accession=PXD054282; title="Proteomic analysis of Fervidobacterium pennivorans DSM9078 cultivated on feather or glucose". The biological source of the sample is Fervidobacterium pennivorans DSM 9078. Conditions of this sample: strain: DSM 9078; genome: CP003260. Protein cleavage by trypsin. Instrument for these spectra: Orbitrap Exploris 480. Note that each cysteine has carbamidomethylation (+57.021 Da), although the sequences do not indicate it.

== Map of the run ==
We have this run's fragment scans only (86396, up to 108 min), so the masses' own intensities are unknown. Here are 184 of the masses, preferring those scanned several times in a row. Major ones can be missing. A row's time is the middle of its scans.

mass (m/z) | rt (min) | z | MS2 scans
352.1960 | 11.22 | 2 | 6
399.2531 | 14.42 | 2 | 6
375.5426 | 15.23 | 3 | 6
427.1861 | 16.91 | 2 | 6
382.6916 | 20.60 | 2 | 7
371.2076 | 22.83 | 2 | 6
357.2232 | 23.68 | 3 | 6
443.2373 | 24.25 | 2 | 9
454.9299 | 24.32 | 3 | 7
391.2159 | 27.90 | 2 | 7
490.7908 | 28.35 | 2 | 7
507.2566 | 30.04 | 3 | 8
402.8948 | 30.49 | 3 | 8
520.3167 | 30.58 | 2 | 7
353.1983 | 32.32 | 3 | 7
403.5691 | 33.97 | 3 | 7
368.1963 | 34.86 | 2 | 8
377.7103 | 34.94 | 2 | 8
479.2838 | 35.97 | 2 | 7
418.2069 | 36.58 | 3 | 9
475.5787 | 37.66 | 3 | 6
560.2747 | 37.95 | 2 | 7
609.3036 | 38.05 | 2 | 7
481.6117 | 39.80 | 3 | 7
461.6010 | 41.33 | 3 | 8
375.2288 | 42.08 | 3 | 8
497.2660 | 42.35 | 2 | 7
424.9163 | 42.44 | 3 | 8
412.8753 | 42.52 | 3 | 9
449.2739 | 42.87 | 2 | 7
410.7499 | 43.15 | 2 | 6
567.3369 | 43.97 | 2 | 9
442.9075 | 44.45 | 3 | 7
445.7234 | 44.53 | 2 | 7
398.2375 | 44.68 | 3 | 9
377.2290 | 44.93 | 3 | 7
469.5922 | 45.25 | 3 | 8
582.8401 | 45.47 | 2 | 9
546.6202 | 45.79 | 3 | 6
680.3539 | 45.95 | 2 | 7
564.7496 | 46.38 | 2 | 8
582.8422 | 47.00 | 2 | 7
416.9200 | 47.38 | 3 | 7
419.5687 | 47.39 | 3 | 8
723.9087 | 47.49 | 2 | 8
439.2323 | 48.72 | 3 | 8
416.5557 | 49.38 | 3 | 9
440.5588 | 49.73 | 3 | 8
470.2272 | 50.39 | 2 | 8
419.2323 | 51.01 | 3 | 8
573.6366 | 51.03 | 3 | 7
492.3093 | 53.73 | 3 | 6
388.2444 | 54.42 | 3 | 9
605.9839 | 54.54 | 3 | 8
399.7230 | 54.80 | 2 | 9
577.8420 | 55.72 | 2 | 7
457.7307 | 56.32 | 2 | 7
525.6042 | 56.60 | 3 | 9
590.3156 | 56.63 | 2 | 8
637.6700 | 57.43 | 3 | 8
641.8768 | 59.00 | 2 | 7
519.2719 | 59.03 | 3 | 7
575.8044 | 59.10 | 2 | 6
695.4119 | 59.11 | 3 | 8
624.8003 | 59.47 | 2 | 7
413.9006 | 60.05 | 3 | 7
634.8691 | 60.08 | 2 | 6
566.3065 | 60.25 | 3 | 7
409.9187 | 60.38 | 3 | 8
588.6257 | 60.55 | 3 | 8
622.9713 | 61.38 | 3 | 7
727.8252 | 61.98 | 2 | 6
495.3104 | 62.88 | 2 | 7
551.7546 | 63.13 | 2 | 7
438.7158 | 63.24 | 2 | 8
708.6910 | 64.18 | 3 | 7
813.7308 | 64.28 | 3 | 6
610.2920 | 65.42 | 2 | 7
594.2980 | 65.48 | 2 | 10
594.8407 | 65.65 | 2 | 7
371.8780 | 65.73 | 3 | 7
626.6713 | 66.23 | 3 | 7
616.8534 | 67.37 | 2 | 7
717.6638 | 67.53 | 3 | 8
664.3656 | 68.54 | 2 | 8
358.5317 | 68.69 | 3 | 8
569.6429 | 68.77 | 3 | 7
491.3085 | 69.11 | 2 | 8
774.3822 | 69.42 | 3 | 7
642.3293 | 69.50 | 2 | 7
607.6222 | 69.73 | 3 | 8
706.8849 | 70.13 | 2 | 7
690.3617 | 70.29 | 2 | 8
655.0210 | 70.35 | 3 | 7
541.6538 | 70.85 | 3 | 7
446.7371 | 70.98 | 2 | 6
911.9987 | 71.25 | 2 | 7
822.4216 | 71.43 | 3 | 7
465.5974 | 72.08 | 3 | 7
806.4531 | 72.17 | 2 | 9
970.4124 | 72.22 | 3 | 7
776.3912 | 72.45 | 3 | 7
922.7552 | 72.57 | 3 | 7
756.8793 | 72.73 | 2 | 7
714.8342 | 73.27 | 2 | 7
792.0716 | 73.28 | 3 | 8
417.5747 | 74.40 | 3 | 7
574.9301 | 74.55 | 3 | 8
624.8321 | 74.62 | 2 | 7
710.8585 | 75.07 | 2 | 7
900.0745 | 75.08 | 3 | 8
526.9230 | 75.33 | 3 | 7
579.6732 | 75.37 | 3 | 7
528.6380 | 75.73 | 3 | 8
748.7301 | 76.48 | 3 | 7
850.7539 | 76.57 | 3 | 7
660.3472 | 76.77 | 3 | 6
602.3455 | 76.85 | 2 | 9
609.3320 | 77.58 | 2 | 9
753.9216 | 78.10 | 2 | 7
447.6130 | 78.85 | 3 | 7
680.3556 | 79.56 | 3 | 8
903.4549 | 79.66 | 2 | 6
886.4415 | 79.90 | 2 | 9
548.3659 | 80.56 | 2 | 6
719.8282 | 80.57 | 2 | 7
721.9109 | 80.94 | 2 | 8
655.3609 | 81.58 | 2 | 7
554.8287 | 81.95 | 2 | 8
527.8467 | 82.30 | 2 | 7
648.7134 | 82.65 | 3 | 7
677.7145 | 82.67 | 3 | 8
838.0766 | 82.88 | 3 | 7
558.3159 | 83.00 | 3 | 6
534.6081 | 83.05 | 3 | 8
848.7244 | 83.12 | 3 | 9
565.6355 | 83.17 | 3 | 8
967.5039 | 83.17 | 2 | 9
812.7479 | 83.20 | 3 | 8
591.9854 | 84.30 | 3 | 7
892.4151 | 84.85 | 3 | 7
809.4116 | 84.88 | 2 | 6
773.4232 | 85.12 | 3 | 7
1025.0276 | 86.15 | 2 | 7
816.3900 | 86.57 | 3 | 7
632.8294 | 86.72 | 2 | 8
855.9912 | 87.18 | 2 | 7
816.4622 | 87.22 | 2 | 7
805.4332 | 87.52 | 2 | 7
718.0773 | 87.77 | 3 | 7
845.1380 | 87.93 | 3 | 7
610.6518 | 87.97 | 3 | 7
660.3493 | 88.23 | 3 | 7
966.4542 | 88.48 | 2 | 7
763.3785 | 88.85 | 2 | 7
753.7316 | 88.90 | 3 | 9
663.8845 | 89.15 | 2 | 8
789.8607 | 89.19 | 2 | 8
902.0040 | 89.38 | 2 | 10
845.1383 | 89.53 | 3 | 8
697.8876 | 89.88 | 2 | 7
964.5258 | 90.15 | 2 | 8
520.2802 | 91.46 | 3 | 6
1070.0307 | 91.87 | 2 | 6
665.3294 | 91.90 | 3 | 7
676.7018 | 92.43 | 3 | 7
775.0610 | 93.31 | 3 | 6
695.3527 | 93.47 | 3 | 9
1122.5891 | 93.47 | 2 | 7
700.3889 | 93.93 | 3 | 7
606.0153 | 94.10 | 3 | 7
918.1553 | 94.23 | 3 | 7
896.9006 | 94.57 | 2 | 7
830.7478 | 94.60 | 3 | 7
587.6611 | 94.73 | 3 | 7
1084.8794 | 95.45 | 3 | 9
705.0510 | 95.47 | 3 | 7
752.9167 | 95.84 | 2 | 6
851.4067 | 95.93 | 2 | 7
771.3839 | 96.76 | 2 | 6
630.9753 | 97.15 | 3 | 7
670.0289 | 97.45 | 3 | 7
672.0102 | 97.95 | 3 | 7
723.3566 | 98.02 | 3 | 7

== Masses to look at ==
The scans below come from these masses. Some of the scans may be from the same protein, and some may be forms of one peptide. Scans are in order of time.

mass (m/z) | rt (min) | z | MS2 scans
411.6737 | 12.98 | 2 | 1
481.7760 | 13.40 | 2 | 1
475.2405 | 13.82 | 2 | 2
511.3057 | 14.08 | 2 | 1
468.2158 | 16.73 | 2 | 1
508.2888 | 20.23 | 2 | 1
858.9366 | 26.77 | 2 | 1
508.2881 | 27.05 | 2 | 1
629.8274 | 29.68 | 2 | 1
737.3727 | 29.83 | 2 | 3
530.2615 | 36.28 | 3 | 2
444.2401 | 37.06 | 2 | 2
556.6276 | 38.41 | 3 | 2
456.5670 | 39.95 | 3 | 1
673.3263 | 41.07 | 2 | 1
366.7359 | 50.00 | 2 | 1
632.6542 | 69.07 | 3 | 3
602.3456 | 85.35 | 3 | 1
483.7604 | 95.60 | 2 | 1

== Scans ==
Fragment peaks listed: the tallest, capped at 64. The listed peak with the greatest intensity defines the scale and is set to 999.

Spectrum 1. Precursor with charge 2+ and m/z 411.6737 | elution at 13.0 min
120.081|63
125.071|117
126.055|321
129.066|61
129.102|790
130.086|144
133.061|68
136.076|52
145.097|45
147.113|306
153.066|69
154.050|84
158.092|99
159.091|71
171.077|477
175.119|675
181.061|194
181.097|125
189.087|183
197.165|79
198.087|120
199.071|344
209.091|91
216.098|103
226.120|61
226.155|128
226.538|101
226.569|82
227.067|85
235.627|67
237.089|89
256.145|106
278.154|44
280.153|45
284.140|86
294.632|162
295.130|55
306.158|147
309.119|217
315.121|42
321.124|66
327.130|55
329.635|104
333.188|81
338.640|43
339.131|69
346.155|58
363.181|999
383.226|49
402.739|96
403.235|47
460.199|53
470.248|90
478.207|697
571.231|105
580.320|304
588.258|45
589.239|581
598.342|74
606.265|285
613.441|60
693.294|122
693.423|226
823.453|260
Assignment: ESQDGMR, probability 99%
Source protein: Uridine kinase (Ferpe_0373, H9UAH0)
Assignments: 363.181 [y3+], 478.207 [y4+], 175.119 [y1+], 589.239 [y5-NH3+], 199.071 [b2-H2O+], 606.265 [y5+], 189.087 [a2+], 294.632 [y5-H2O++], 306.158 [y2+], 693.294 [y6+], 198.087 [internal SQ-H2O], 216.098 [internal SQ], 158.092 [y1-NH3+], 346.155 [y3-NH3+], 327.130 [b3-H2O+], 460.199 [y4-H2O+], 588.258 [y5-H2O+], 338.640 [y6-NH3++]

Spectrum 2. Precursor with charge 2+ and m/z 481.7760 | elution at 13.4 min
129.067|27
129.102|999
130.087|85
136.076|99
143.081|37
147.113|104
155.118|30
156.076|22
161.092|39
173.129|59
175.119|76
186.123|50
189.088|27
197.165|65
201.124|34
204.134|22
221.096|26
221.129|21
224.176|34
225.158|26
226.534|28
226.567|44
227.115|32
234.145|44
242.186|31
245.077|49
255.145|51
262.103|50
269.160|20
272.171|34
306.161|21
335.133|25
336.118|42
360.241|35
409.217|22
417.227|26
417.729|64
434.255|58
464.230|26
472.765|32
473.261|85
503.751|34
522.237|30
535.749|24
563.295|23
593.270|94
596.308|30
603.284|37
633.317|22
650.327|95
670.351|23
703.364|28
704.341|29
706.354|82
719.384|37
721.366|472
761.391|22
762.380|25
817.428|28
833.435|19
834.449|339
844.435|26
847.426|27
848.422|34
Assignment: KLASEMRK, probability 99%
Source protein: Uridine kinase (Ferpe_0373, H9UAH0)
Assignments: 129.102 [y1-H2O+], 721.366 [y6+], 834.449 [y7+], 147.113 [y1+], 650.327 [y5+], 130.087 [y1-NH3+], 473.261 [precursor-NH3++], 417.729 [y7++], 434.255 [y3+], 224.176 [b2-H2O+], 472.765 [precursor-H2O++], 242.186 [b2+], 704.341 [y6-NH3+], 703.364 [y6-H2O+], 817.428 [y7-NH3+], 225.158 [b2-NH3+], 417.227 [y3-NH3+], 563.295 [y4+], 409.217 [y7-NH3++]

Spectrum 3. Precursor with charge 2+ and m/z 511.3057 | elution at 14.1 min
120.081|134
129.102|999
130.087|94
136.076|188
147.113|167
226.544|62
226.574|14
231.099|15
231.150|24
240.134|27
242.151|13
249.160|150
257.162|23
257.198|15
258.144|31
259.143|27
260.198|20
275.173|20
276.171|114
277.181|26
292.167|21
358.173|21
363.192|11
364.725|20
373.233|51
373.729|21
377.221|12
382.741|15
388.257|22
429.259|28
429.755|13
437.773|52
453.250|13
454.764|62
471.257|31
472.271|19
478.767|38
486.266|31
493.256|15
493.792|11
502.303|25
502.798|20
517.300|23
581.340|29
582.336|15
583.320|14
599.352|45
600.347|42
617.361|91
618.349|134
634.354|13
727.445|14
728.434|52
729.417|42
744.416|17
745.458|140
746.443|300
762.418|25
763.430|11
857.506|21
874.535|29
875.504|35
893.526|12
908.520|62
Assignment: FKKTELQK, probability 99%
Source protein: Uridine kinase (Ferpe_0373, H9UAH0)
Assignments: 129.102 [y1-H2O+], 746.443 [y6+], 147.113 [y1+], 120.081 [F immonium], 618.349 [y5+], 276.171 [b2+], 130.087 [y1-NH3+], 437.773 [y7++], 728.434 [y6-H2O+], 600.347 [y5-H2O+], 875.504 [b7+], 258.144 [y2-NH3+], 874.535 [y7+], 429.259 [y7-NH3++], 259.143 [b2-NH3+], 502.303 [precursor-H2O++], 257.162 [y2-H2O+], 517.300 [y4+], 388.257 [y3+], 857.506 [y7-NH3+], 373.729 [y6++], 364.725 [y6-H2O++], 502.798 [precursor-NH3++], 275.173 [y2+], 634.354 [b5+]

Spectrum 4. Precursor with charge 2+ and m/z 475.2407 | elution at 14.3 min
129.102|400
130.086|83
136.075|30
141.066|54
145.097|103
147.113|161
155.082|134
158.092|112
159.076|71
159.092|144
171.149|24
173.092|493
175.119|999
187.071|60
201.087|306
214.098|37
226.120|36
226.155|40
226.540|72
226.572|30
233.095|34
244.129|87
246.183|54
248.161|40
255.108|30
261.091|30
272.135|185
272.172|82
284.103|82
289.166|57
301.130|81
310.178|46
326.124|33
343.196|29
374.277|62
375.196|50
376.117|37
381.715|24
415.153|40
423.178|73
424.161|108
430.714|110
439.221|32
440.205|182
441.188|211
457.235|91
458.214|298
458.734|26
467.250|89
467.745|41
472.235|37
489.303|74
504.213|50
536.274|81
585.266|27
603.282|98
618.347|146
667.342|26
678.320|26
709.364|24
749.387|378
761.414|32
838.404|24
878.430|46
Assignment: AEMEDKVK, probability 90%
Source protein: Uridine kinase (Ferpe_0373, H9UAH0)
Assignments: 173.092 [a2+], 129.102 [y1-H2O+], 749.387 [y6+], 201.087 [b2+], 147.113 [y1+], 618.347 [y5+], 430.714 [y7-H2O++], 130.086 [y1-NH3+], 489.303 [y4+], 374.277 [y3+], 246.183 [y2+], 504.213 [internal MEDK], 375.196 [y6++], 878.430 [y7+], 376.117 [internal MED], 343.196 [internal DKV]

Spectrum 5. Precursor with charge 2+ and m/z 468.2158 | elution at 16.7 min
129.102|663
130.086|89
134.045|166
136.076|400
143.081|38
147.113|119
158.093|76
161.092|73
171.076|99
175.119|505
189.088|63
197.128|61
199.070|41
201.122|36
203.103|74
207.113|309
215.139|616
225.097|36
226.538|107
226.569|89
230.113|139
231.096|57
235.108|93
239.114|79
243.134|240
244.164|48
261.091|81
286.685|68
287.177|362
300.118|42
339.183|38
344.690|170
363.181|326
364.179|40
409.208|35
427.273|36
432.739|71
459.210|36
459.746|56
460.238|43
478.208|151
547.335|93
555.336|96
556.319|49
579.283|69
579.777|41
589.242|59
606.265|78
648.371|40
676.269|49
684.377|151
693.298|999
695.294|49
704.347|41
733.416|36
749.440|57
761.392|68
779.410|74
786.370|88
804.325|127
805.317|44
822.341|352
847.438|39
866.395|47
Against scan 1, this peptide measures about 113.08 Da heavier. The peaks in common include that scan's y1+, y3+, y4+, y5+ and y6+.
Assignment: LESQDGMR, probability 99%
Source protein: Uridine kinase (Ferpe_0373, H9UAH0)
Assignments: 693.298 [y6+], 215.139 [a2+], 175.119 [y1+], 822.341 [y7+], 363.181 [y3+], 243.134 [b2+], 478.208 [y4+], 804.325 [y7-H2O+], 606.265 [y5+], 158.093 [y1-NH3+], 589.242 [y5-NH3+], 231.096 [y4-NH3++], 676.269 [y6-NH3+], 805.317 [y7-NH3+], 459.210 [precursor-H2O++]

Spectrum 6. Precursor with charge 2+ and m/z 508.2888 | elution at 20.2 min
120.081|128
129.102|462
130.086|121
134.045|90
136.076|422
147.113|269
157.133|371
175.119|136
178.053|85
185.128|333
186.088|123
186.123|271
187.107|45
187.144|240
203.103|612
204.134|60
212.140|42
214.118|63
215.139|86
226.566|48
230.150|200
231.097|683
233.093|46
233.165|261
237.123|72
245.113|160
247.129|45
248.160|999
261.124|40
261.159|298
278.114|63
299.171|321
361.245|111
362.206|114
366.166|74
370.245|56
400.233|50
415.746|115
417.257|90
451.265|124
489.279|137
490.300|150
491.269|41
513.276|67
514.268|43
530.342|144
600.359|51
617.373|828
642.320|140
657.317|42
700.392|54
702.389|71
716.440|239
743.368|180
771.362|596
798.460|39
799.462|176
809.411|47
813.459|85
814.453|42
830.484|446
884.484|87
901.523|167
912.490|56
Assignment: not identified
Part of the spectrum fits: LANVSINRK (2+), giving 147.113 [y1+], 185.128 [b2+], 299.171 [b3+], 417.257 [y3+], 530.342 [y4+], 617.373 [y5+], 716.440 [y6+], 830.484 [y7+], 901.523 [y8+]

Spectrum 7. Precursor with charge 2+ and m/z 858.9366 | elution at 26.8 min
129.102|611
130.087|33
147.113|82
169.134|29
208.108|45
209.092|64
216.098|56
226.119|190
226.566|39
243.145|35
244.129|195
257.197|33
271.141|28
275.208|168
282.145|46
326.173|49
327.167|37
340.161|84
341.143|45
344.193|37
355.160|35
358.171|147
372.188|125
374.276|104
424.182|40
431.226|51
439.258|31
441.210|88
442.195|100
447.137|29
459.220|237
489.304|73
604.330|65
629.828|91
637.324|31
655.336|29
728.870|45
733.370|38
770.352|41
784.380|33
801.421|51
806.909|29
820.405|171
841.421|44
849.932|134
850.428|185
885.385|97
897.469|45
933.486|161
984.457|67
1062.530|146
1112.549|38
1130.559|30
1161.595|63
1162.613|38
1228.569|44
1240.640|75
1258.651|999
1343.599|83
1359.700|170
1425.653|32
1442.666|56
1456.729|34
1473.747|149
Assignment: DKNTPVELSEDDVKK, probability 99%
Source protein: Uridine kinase (Ferpe_0373, H9UAH0)
Assignments: 1258.651 [y11+], 129.102 [y1-H2O+], 459.220 [b4+], 244.129 [b2+], 226.119 [b2-H2O+], 850.428 [precursor-NH3++], 820.405 [y7+], 1359.700 [y12+], 275.208 [y2+], 933.486 [y8+], 1473.747 [y13+], 358.171 [b3+], 1062.530 [y9+], 849.932 [precursor-H2O++], 374.276 [y3+], 442.195 [b4-NH3+], 629.828 [y11++], 441.210 [b4-H2O+], 340.161 [b3-H2O+], 1343.599 [b12+], 147.113 [y1+], 1240.640 [y11-H2O+], 489.304 [y4+], 604.330 [y5+], 1161.595 [y10+], 216.098 [internal NT], 1442.666 [b13+], 801.421 [y14++], 431.226 [a4+], 326.173 [internal PVE], 341.143 [b3-NH3+], 897.469 [b8+], 1228.569 [b11+], 733.370 [y6+], 344.193 [internal KNT], 243.145 [internal KN], 1456.729 [y13-NH3+], 130.087 [y1-NH3+], 784.380 [b7+], 257.197 [y2-H2O+], 637.324 [b6-H2O+], 439.258 [internal PVEL], 447.137 [internal SEDD], 655.336 [b6+]

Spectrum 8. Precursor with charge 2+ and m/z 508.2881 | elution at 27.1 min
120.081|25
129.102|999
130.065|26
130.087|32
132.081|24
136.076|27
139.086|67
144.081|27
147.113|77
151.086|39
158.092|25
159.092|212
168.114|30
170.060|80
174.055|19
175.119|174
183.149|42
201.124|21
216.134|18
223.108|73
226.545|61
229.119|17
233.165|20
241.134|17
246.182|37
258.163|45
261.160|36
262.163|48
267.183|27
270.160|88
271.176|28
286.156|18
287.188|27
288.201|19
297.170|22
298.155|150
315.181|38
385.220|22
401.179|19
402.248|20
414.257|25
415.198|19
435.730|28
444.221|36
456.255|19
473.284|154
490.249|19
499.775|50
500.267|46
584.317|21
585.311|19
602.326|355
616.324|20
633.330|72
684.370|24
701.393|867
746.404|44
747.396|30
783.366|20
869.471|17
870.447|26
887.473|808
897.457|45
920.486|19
Assignment: KWVEANIR, probability 99%
Source protein: Uridine kinase (Ferpe_0373, H9UAH0)
Assignments: 701.393 [y6+], 887.473 [y7+], 602.326 [y5+], 159.092 [W immonium], 175.119 [y1+], 473.284 [y4+], 298.155 [b2-NH3+], 499.775 [precursor-NH3++], 258.163 [internal WV-CO], 315.181 [b2+], 435.730 [y7-NH3++], 271.176 [y2-NH3+], 287.188 [a2+], 870.447 [y7-NH3+], 158.092 [y1-NH3+], 684.370 [y6-NH3+], 297.170 [b2-H2O+], 385.220 [y3-NH3+], 201.124 [internal VE-CO], 584.317 [y5-H2O+], 402.248 [y3+], 415.198 [internal WVE], 456.255 [y4-NH3+], 288.201 [y2+], 286.156 [internal WV], 229.119 [internal VE], 869.471 [y7-H2O+]

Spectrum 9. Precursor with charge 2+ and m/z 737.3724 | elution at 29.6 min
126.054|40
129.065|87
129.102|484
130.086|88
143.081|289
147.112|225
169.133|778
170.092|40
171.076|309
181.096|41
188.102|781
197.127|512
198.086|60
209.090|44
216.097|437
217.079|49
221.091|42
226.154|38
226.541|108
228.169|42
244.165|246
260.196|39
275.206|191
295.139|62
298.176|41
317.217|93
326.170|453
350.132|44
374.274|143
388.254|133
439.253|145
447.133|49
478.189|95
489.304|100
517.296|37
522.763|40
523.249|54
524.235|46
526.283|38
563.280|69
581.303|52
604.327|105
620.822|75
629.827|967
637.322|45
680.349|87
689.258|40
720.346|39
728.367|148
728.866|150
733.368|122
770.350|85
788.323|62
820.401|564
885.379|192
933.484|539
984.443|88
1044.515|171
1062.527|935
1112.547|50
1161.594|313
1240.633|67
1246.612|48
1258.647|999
Relative to scan 7, the neutral mass is about 243.13 Da lighter. The peaks in common include that scan's y5+, y6+, y7+, y8+, y9+, y10+, y11+ and y11++. Moved by the same mass: scan 7's b4+ to 216.097 (b2+ here).
Assignment: NTPVELSEDDVKK, probability 99%
Source protein: Uridine kinase (Ferpe_0373, H9UAH0)
Assignments: 1258.647 [y11+], 629.827 [y11++], 1062.527 [y9+], 188.102 [a2+], 169.133 [internal PV-CO], 820.401 [y7+], 933.484 [y8+], 197.127 [internal PV], 129.102 [y1-H2O+], 326.170 [internal PVE], 216.097 [b2+], 1161.594 [y10+], 147.112 [y1+], 275.206 [y2+], 1044.515 [y9-H2O+], 728.866 [precursor-H2O++ M+1], 728.367 [precursor-H2O++], 439.253 [internal PVEL], 374.274 [y3+], 733.368 [y6+], 604.327 [y5+], 489.304 [y4+], 130.086 [y1-NH3+], 680.349 [y12++], 620.822 [y11-H2O++], 1240.633 [y11-H2O+], 295.139 [b3-H2O+], 198.086 [b2-H2O+], 523.249 [b5-H2O+], 581.303 [y10++], 217.079 [internal SE], 447.133 [internal SEDD], 524.235 [b5-NH3+], 637.322 [b6-NH3+], 228.169 [internal VK], 298.176 [internal TPV], 522.763 [y9-H2O++], 526.283 [internal PVELS]

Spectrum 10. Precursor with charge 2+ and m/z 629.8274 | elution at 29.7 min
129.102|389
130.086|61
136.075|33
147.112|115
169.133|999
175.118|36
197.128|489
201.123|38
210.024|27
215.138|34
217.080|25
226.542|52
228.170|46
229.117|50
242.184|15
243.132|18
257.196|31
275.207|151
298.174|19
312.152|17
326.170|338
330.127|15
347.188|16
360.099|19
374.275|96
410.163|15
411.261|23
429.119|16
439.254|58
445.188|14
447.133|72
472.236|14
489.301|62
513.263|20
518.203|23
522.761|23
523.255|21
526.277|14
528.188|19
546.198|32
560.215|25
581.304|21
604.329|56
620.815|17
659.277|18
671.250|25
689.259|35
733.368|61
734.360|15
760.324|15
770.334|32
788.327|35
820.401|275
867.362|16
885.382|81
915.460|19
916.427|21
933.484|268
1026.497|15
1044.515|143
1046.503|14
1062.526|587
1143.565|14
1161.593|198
Against scan 9, this peptide measures about 215.09 Da lighter. The peaks in common include scan 9's y4+, y5+, y6+, y7+, y8+, y9+, y10+ and y10++.
Assignment: PVELSEDDVKK, probability 99%
Source protein: Uridine kinase (Ferpe_0373, H9UAH0)
Assignments: 169.133 [a2+], 1062.526 [y9+], 197.128 [b2+], 129.102 [y1-H2O+], 326.170 [b3+], 820.401 [y7+], 933.484 [y8+], 1161.593 [y10+], 275.207 [y2+], 1044.515 [y9-H2O+], 147.112 [y1+], 374.275 [y3+], 885.382 [b8+], 447.133 [internal SEDD], 489.301 [y4+], 130.086 [y1-NH3+], 733.368 [y6+], 439.254 [b4+], 604.329 [y5+], 229.117 [internal VE], 228.170 [internal VK], 201.123 [internal LS], 215.138 [internal EL-CO], 257.196 [y2-H2O+], 217.080 [internal SE], 522.761 [y9-H2O++], 411.261 [a4+], 581.304 [y10++], 523.255 [y9-NH3++], 298.174 [a3+], 243.132 [internal EL], 867.362 [b8-H2O+], 330.127 [internal DDV], 445.188 [internal LSED]

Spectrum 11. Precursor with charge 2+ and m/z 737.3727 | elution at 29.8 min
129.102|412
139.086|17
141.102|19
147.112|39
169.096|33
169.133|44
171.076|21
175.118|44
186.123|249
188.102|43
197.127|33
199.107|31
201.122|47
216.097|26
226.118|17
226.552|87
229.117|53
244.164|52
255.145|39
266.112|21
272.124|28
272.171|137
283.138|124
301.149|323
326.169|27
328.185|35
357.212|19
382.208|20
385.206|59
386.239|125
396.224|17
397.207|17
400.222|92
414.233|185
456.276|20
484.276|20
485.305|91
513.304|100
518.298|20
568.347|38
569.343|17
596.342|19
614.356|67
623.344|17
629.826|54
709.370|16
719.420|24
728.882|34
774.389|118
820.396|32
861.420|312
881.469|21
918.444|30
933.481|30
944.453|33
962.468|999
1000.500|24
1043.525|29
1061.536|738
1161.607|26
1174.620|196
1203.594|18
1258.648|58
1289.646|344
The same precursor as scan 9 and at about the same time. Shared peaks include scan 9's b2+, y1+, y7+, y8+, y10+, y11+ and y11++.
Assignment: NTPVELSEDDVKK, probability 90%
Source protein: Uridine kinase (Ferpe_0373, H9UAH0)
Assignments: 129.102 [y1-H2O+], 1258.648 [y11+], 629.826 [y11++], 188.102 [a2+], 147.112 [y1+], 820.396 [y7+], 933.481 [y8+], 216.097 [b2+], 1161.607 [y10+]

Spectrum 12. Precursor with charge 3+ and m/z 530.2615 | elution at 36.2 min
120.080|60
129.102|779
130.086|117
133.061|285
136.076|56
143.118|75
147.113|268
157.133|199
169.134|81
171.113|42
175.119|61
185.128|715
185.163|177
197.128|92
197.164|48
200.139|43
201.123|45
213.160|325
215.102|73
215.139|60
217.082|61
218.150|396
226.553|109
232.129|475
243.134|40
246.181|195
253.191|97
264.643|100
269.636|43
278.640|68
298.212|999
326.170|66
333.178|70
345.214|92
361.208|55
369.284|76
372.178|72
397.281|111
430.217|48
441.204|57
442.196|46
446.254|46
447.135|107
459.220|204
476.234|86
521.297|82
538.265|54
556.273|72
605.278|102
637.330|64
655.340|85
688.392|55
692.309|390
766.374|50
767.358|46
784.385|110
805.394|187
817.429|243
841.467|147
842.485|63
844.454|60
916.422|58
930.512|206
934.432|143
Against scan 7, this peptide measures about 128.10 Da lighter. Shared peaks include that scan's b4+, b6+, b7+ and y1+. Shifted by that mass: that scan's y3+ to 246.181 (y2+ here), y4+ to 361.208 (y3+ here), y5+ to 476.234 (y4+ here), y6+ to 605.278 (y5+ here), y7+ to 692.309 (y6+ here).
Assignment: DKNTPVELSEDDVK, probability 99%
Source protein: Uridine kinase (Ferpe_0373, H9UAH0)
Assignments: 129.102 [y1-H2O+], 692.309 [y6+], 147.113 [y1+], 459.220 [b4+], 246.181 [y2+], 805.394 [y7+], 934.432 [y8+], 130.086 [y1-NH3+], 784.385 [b7+], 447.135 [internal SEDD], 605.278 [y5+], 476.234 [y4+], 655.340 [b6+], 556.273 [b5+], 278.640 [b5++], 326.170 [internal PVE], 637.330 [b6-H2O+], 916.422 [y8-H2O+], 361.208 [y3+], 538.265 [b5-H2O+], 766.374 [b7-H2O+], 442.196 [b4-NH3+], 767.358 [b7-NH3+], 269.636 [b5-H2O++]
Further peaks fit a co-eluting peptide: KLEEILDAK (2+), giving 218.150 [y2+], 333.178 [y3+], 688.392 [y6+], 817.429 [y7+], 841.467 [b7+], 930.512 [y8+]

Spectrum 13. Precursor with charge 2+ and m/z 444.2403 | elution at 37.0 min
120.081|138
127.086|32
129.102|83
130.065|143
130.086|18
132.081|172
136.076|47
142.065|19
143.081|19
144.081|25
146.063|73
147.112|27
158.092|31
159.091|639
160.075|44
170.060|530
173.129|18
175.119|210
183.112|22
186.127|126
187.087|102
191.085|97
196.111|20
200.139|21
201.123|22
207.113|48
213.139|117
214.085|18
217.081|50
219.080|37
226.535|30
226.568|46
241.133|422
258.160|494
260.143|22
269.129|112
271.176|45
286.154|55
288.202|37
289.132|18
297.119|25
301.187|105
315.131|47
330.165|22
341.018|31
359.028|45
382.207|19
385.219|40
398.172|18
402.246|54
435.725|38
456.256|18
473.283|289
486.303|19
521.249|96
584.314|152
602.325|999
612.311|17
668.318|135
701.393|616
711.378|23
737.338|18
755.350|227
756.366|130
Against scan 8, the neutral mass is about 128.10 Da lighter. Shared peaks include scan 8's y1+, y2+, y3+, y4+, y5+ and y6+.
Assignment: WVEANIR, probability 99%
Source protein: Uridine kinase (Ferpe_0373, H9UAH0)
Assignments: 602.325 [y5+], 159.091 [W immonium], 701.393 [y6+], 258.160 [a2+], 473.283 [y4+], 175.119 [y1+], 584.314 [y5-H2O+], 286.154 [b2+], 402.246 [y3+], 315.131 [internal EAN], 271.176 [y2-NH3+], 385.219 [y3-NH3+], 435.725 [precursor-NH3++], 288.202 [y2+], 158.092 [y1-NH3+], 297.119 [internal EAN-H2O], 456.256 [y4-NH3+]

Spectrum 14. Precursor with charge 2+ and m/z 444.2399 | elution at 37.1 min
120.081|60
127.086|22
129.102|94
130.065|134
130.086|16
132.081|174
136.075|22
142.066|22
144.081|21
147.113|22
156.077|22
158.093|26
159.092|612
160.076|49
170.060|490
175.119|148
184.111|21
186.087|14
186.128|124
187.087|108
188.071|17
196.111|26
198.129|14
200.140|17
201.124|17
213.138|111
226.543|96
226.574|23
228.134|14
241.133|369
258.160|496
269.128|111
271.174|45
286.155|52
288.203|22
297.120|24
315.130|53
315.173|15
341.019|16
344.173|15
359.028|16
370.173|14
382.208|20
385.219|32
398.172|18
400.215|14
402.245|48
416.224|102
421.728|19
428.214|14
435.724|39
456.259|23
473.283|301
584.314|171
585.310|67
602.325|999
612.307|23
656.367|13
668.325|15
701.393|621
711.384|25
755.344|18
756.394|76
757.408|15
The same precursor as scan 13 and at about the same time. Shared peaks include that scan's b2+, y1+, y2+, y3+, y4+, y5+ and y6+.
Assignment: WVEANIR, probability 99%
Source protein: Uridine kinase (Ferpe_0373, H9UAH0)
Assignments: 602.325 [y5+], 701.393 [y6+], 159.092 [W immonium], 258.160 [a2+], 473.283 [y4+], 584.314 [y5-H2O+], 175.119 [y1+], 315.130 [internal EAN], 286.155 [b2+], 402.245 [y3+], 271.174 [y2-NH3+], 435.724 [precursor-NH3++], 385.219 [y3-NH3+], 158.093 [y1-NH3+], 297.120 [internal EAN-H2O], 456.259 [y4-NH3+], 288.203 [y2+], 200.140 [internal NI-CO], 186.087 [internal AN], 228.134 [internal NI], 428.214 [internal EANI]

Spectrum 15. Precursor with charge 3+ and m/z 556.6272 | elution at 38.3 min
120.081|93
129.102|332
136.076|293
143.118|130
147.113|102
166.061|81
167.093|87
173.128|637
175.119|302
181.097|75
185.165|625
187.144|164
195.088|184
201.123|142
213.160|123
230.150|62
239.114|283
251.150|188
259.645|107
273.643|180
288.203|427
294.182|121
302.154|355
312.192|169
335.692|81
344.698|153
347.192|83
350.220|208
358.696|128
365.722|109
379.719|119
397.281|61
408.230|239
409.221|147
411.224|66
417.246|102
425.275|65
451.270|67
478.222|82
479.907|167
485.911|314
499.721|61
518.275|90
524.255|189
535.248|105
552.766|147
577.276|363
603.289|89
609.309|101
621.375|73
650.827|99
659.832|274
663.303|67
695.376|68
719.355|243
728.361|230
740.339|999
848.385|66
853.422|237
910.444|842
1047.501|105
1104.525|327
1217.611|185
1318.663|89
Assignment: VLHTIGHGIYCEIR, probability 99%
Source protein: Uridine kinase (Ferpe_0373, H9UAH0)
Assignments: 740.339 [y5+], 910.444 [y7+], 185.165 [a2+], 288.203 [y2+], 577.276 [y4+], 1104.525 [y9+], 485.911 [y12+++], 175.119 [y1+], 136.076 [Y immonium], 239.114 [internal HT], 659.832 [y11++], 719.355 [y12-H2O++], 408.230 [b8++], 853.422 [y6+], 728.361 [y12++], 350.220 [b3+], 524.255 [y8++], 251.150 [internal LH], 1217.611 [y10+], 195.088 [internal GH], 409.221 [internal HTIG], 552.766 [y9++], 213.160 [b2+], 379.719 [b7++], 1047.501 [y8+], 417.246 [y3+], 609.309 [y10++], 650.827 [y11-H2O++], 1318.663 [y11+], 167.093 [internal GH-CO], 621.375 [b6+], 451.270 [b4+]

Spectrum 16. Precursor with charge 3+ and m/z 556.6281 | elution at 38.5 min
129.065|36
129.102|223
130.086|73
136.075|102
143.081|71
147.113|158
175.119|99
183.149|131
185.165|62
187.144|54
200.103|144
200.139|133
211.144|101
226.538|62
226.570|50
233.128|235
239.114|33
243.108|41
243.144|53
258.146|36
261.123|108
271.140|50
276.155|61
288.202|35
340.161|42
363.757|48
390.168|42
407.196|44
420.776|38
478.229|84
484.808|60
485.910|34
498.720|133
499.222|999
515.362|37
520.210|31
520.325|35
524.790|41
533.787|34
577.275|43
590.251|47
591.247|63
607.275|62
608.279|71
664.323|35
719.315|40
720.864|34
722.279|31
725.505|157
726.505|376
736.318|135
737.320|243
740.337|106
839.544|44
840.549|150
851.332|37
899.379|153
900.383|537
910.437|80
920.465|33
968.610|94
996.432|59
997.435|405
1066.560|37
The same precursor as scan 15 and at about the same time. Shared peaks include that scan's y1+, y2+, y4+, y5+, y7+ and y12+++.
Assignment: VLHTIGHGIYCEIR, probability 90%
Source protein: Uridine kinase (Ferpe_0373, H9UAH0)
Assignments: 740.337 [y5+], 136.075 [Y immonium], 175.119 [y1+], 910.437 [y7+], 185.165 [a2+], 577.275 [y4+], 288.202 [y2+], 485.910 [y12+++]
Further peaks fit a co-eluting peptide: IPYEEAMEK (2+), giving 147.113 [y1+], 211.144 [b2+], 276.155 [y2+], 407.196 [y3+], 478.229 [y4+], 607.275 [y5+], 736.318 [y6+], 899.379 [y7+], 996.432 [y8+]

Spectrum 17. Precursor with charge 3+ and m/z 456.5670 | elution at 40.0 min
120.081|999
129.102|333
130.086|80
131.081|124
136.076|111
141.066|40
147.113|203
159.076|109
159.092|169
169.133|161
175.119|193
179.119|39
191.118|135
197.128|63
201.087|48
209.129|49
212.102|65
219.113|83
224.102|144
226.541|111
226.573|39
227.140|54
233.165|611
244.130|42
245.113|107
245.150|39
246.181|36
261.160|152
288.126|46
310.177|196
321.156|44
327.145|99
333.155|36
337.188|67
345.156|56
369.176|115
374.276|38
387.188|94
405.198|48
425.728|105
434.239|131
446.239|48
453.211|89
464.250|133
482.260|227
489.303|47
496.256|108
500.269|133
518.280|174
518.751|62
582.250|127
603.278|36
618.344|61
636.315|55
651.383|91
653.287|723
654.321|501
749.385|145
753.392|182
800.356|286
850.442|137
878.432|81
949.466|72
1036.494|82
Against scan 4, the neutral mass is about 418.21 Da heavier. Shared peaks include scan 4's y1+, y2+, y3+, y4+, y5+, y6+ and y7+.
Assignment: LFASAEMEDKVK, probability 99%
Source protein: Uridine kinase (Ferpe_0373, H9UAH0)
Assignments: 120.081 [F immonium], 233.165 [a2+], 129.102 [y1-H2O+], 147.113 [y1+], 261.160 [b2+], 749.385 [y6+], 1036.494 [y9+], 878.432 [y7+], 130.086 [y1-NH3+], 949.466 [y8+], 518.751 [y9++], 618.344 [y5+], 489.303 [y4+], 374.276 [y3+], 246.181 [y2+]

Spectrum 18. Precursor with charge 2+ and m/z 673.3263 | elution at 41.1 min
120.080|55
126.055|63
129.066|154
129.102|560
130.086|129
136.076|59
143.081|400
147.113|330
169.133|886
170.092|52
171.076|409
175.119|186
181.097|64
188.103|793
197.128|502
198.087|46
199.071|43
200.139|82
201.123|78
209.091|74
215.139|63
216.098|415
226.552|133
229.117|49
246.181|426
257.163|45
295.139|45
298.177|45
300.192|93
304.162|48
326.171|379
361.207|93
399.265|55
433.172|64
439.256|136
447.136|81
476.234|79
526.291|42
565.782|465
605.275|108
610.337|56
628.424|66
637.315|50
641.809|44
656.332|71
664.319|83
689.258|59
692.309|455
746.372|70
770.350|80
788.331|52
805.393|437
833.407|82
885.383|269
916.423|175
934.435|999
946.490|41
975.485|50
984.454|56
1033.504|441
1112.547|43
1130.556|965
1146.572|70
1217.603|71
Relative to scan 9, the neutral mass is about 128.09 Da lighter. Shared peaks include scan 9's b2+ and y1+. Shifted by that mass: scan 9's y3+ to 246.181 (y2+ here), y4+ to 361.207 (y3+ here), y5+ to 476.234 (y4+ here), y6+ to 605.275 (y5+ here), y7+ to 692.309 (y6+ here).
Assignment: NTPVELSEDDVK, probability 99%
Source protein: Uridine kinase (Ferpe_0373, H9UAH0)
Assignments: 934.435 [y8+], 1130.556 [y10+], 169.133 [internal PV-CO], 188.103 [a2+], 129.102 [y1-H2O+], 197.128 [internal PV], 565.782 [y10++], 692.309 [y6+], 1033.504 [y9+], 805.393 [y7+], 246.181 [y2+], 216.098 [b2+], 326.171 [internal PVE], 147.113 [y1+], 916.423 [y8-H2O+], 439.256 [internal PVEL], 130.086 [y1-NH3+], 605.275 [y5+], 361.207 [y3+], 664.319 [precursor-H2O++], 447.136 [internal SEDD], 476.234 [y4+], 201.123 [internal LS], 637.315 [b6-NH3+], 229.117 [internal VE], 198.087 [b2-H2O+], 295.139 [b3-H2O+], 298.177 [internal TPV], 199.071 [b2-NH3+], 1112.547 [y10-H2O+]

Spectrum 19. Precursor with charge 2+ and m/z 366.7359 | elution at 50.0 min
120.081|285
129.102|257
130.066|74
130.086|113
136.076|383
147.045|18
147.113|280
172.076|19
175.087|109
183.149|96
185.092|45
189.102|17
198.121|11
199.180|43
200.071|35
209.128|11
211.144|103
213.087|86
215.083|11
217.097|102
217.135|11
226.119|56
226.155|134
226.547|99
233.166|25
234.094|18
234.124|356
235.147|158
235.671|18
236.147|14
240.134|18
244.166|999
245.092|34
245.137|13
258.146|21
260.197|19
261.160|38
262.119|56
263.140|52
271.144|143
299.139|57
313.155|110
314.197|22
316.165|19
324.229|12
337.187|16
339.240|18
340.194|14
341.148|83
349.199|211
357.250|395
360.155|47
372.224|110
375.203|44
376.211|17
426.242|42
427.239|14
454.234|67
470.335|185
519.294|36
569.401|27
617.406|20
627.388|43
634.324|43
Assignment: no confident match

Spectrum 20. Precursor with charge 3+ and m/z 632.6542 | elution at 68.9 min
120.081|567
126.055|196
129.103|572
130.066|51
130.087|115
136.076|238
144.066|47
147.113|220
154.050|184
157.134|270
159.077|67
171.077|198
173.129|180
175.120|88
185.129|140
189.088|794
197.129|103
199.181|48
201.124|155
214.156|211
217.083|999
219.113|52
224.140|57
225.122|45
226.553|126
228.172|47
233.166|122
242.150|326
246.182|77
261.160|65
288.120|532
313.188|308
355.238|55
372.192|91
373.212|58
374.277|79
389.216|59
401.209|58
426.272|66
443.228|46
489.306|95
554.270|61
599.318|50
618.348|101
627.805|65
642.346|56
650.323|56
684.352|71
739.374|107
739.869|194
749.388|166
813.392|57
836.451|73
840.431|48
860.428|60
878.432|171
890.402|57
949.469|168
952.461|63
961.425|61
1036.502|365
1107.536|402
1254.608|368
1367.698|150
Relative to scan 17, the neutral mass is about 528.26 Da heavier. Recurring here: that scan's y2+, y3+, y4+, y5+, y6+, y7+, y8+ and y9+.
Assignment: SEAIQLFASAEMEDKVK, probability 99%
Source protein: Uridine kinase (Ferpe_0373, H9UAH0)
Assignments: 217.083 [b2+], 189.088 [a2+], 129.103 [y1-H2O+], 120.081 [F immonium], 288.120 [b3+], 1107.536 [y10+], 1254.608 [y11+], 1036.502 [y9+], 242.150 [internal IQ], 313.188 [internal AIQ], 157.134 [internal AI-CO], 147.113 [y1+], 214.156 [internal IQ-CO], 739.869 [y13-NH3++], 878.432 [y7+], 949.469 [y8+], 749.388 [y6+], 1367.698 [y12+], 185.129 [internal AI], 233.166 [internal LF-CO], 130.087 [y1-NH3+], 739.374 [y13-H2O++], 618.348 [y5+], 489.306 [y4+], 374.277 [y3+], 246.182 [y2+], 684.352 [y12++], 159.077 [internal AS], 426.272 [internal AIQL], 261.160 [internal LF], 627.805 [y11++], 554.270 [y10++], 860.428 [y7-H2O+], 389.216 [internal QLF], 373.212 [a4+], 401.209 [b4+], 642.346 [b6+], 219.113 [internal FA], 840.431 [y15++], 228.172 [y2-H2O+]

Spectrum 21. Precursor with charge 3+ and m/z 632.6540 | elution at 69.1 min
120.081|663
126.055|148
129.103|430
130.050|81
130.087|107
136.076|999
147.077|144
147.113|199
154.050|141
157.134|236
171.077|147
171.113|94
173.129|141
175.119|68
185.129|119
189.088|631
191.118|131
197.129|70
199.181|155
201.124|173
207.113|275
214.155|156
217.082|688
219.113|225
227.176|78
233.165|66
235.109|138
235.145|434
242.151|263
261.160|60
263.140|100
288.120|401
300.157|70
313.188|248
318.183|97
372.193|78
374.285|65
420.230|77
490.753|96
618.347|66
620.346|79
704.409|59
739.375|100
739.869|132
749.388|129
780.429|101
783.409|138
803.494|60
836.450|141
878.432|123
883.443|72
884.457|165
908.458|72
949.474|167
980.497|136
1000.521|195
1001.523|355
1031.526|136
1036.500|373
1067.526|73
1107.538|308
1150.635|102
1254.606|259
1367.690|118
The same precursor as scan 20 and at about the same time. Shared peaks include scan 20's y5+, y6+, y7+, y8+, y9+, y10+, y11+ and y12+.
Assignment: SEAIQLFASAEMEDKVK, probability 99%
Source protein: Uridine kinase (Ferpe_0373, H9UAH0)
Assignments: 217.082 [b2+], 120.081 [F immonium], 189.088 [a2+], 129.103 [y1-H2O+], 288.120 [b3+], 1036.500 [y9+], 1107.538 [y10+], 1254.606 [y11+], 313.188 [internal AIQ], 147.113 [y1+], 1000.521 [b10-H2O+], 949.474 [y8+], 739.869 [y13-NH3++], 749.388 [y6+], 878.432 [y7+], 1367.690 [y12+], 130.087 [y1-NH3+], 739.375 [y13-H2O++], 618.347 [y5+]

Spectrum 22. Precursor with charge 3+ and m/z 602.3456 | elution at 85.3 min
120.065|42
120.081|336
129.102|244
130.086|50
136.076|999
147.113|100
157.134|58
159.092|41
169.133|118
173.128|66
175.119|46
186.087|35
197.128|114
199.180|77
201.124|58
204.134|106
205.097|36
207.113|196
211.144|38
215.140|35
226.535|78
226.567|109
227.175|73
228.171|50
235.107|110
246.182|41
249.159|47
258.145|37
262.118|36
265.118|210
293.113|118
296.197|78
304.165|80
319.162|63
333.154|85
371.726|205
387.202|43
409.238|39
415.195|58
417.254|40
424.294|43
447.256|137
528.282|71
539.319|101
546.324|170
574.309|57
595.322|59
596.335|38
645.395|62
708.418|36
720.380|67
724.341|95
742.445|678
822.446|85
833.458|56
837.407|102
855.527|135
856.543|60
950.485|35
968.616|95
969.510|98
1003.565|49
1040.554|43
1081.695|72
Assignment: YEQGFVLLLPVVKDGK, probability 99%
Source protein: Uridine kinase (Ferpe_0373, H9UAH0)
Assignments: 136.076 [Y immonium], 742.445 [y7+], 120.081 [F immonium], 129.102 [y1-H2O+], 265.118 [a2+], 371.726 [y7++], 546.324 [y5+], 447.256 [y4+], 855.527 [y8+], 293.113 [b2+], 169.133 [internal PV-CO], 197.128 [internal PV], 204.134 [y2+], 837.407 [b7+], 539.319 [internal PVVKD], 147.113 [y1+], 968.616 [y9+], 333.154 [internal QGF], 304.165 [internal GFV], 296.197 [internal PVV], 199.180 [internal LL-CO], 227.175 [internal LL], 1081.695 [y10+], 319.162 [y3+], 645.395 [y6+], 130.086 [y1-NH3+], 228.171 [internal VK], 424.294 [internal PVVK], 211.144 [internal LP], 596.335 [precursor-H2O+++], 205.097 [internal GF], 186.087 [internal QG]

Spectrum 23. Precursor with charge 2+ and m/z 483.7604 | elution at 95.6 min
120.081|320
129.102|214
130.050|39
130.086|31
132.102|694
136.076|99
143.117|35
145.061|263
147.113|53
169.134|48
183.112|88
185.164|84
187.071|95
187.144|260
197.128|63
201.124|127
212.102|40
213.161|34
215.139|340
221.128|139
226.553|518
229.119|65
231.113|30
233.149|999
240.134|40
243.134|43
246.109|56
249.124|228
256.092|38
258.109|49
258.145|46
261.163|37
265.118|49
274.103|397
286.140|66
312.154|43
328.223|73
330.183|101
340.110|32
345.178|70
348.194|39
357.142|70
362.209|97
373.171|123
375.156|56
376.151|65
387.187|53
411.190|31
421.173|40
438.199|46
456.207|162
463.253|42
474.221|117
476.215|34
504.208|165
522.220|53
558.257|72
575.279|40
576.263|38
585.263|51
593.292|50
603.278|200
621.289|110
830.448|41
Assignment: SGEVTFITL, probability 99%
Source protein: Uridine kinase (Ferpe_0373, H9UAH0)
Assignments: 233.149 [y2+], 132.102 [y1+], 274.103 [b3+], 215.139 [y2-H2O+], 120.081 [F immonium], 145.061 [b2+], 249.124 [internal TF], 603.278 [b6-H2O+], 456.207 [b5-H2O+], 221.128 [internal TF-CO], 201.124 [internal VT], 373.171 [b4+], 474.221 [b5+], 621.289 [b6+], 330.183 [internal VTF-H2O], 362.209 [internal TFI], 187.071 [internal GE], 183.112 [internal VT-H2O], 328.223 [y3-H2O+], 345.178 [a4+], 286.140 [internal GEV], 229.119 [internal EV], 246.109 [a3+], 387.187 [internal GEVT], 593.292 [a6+], 463.253 [internal TFIT], 348.194 [internal VTF], 256.092 [b3-H2O+], 231.113 [internal TF-H2O]

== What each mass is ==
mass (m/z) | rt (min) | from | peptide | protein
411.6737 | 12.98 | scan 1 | ESQDGMR | Uridine kinase (H9UAH0)
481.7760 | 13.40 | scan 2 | KLASEMRK | Uridine kinase (H9UAH0)
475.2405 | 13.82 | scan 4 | AEMEDKVK | Uridine kinase (H9UAH0)
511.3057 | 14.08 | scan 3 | FKKTELQK | Uridine kinase (H9UAH0)
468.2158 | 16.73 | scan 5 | LESQDGMR | Uridine kinase (H9UAH0)
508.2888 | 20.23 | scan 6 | unknown | -
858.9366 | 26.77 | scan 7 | DKNTPVELSEDDVKK | Uridine kinase (H9UAH0)
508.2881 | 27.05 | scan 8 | KWVEANIR | Uridine kinase (H9UAH0)
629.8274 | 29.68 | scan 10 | PVELSEDDVKK | Uridine kinase (H9UAH0)
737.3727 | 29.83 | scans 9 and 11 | NTPVELSEDDVKK | Uridine kinase (H9UAH0)
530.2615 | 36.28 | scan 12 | DKNTPVELSEDDVK | Uridine kinase (H9UAH0)
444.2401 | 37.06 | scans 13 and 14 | WVEANIR | Uridine kinase (H9UAH0)
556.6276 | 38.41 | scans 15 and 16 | VLHTIGHGIYCEIR | Uridine kinase (H9UAH0)
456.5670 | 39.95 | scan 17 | LFASAEMEDKVK | Uridine kinase (H9UAH0)
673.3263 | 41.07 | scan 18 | NTPVELSEDDVK | Uridine kinase (H9UAH0)
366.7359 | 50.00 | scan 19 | unknown | -
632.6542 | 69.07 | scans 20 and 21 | SEAIQLFASAEMEDKVK | Uridine kinase (H9UAH0)
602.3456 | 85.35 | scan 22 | YEQGFVLLLPVVKDGK | Uridine kinase (H9UAH0)
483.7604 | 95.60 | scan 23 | SGEVTFITL | Uridine kinase (H9UAH0)

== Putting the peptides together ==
- Scans 1, 2, 3, 4, 5, 7, 8, 9, 10, 11, 12, 13, 14, 15, 16, 17, 18, 20, 21, 22 and 23: 17 peptides of Uridine kinase (Ferpe_0373, H9UAH0). These scans cover residues 55-70, 95-162 and 203-218 of its 557 residues.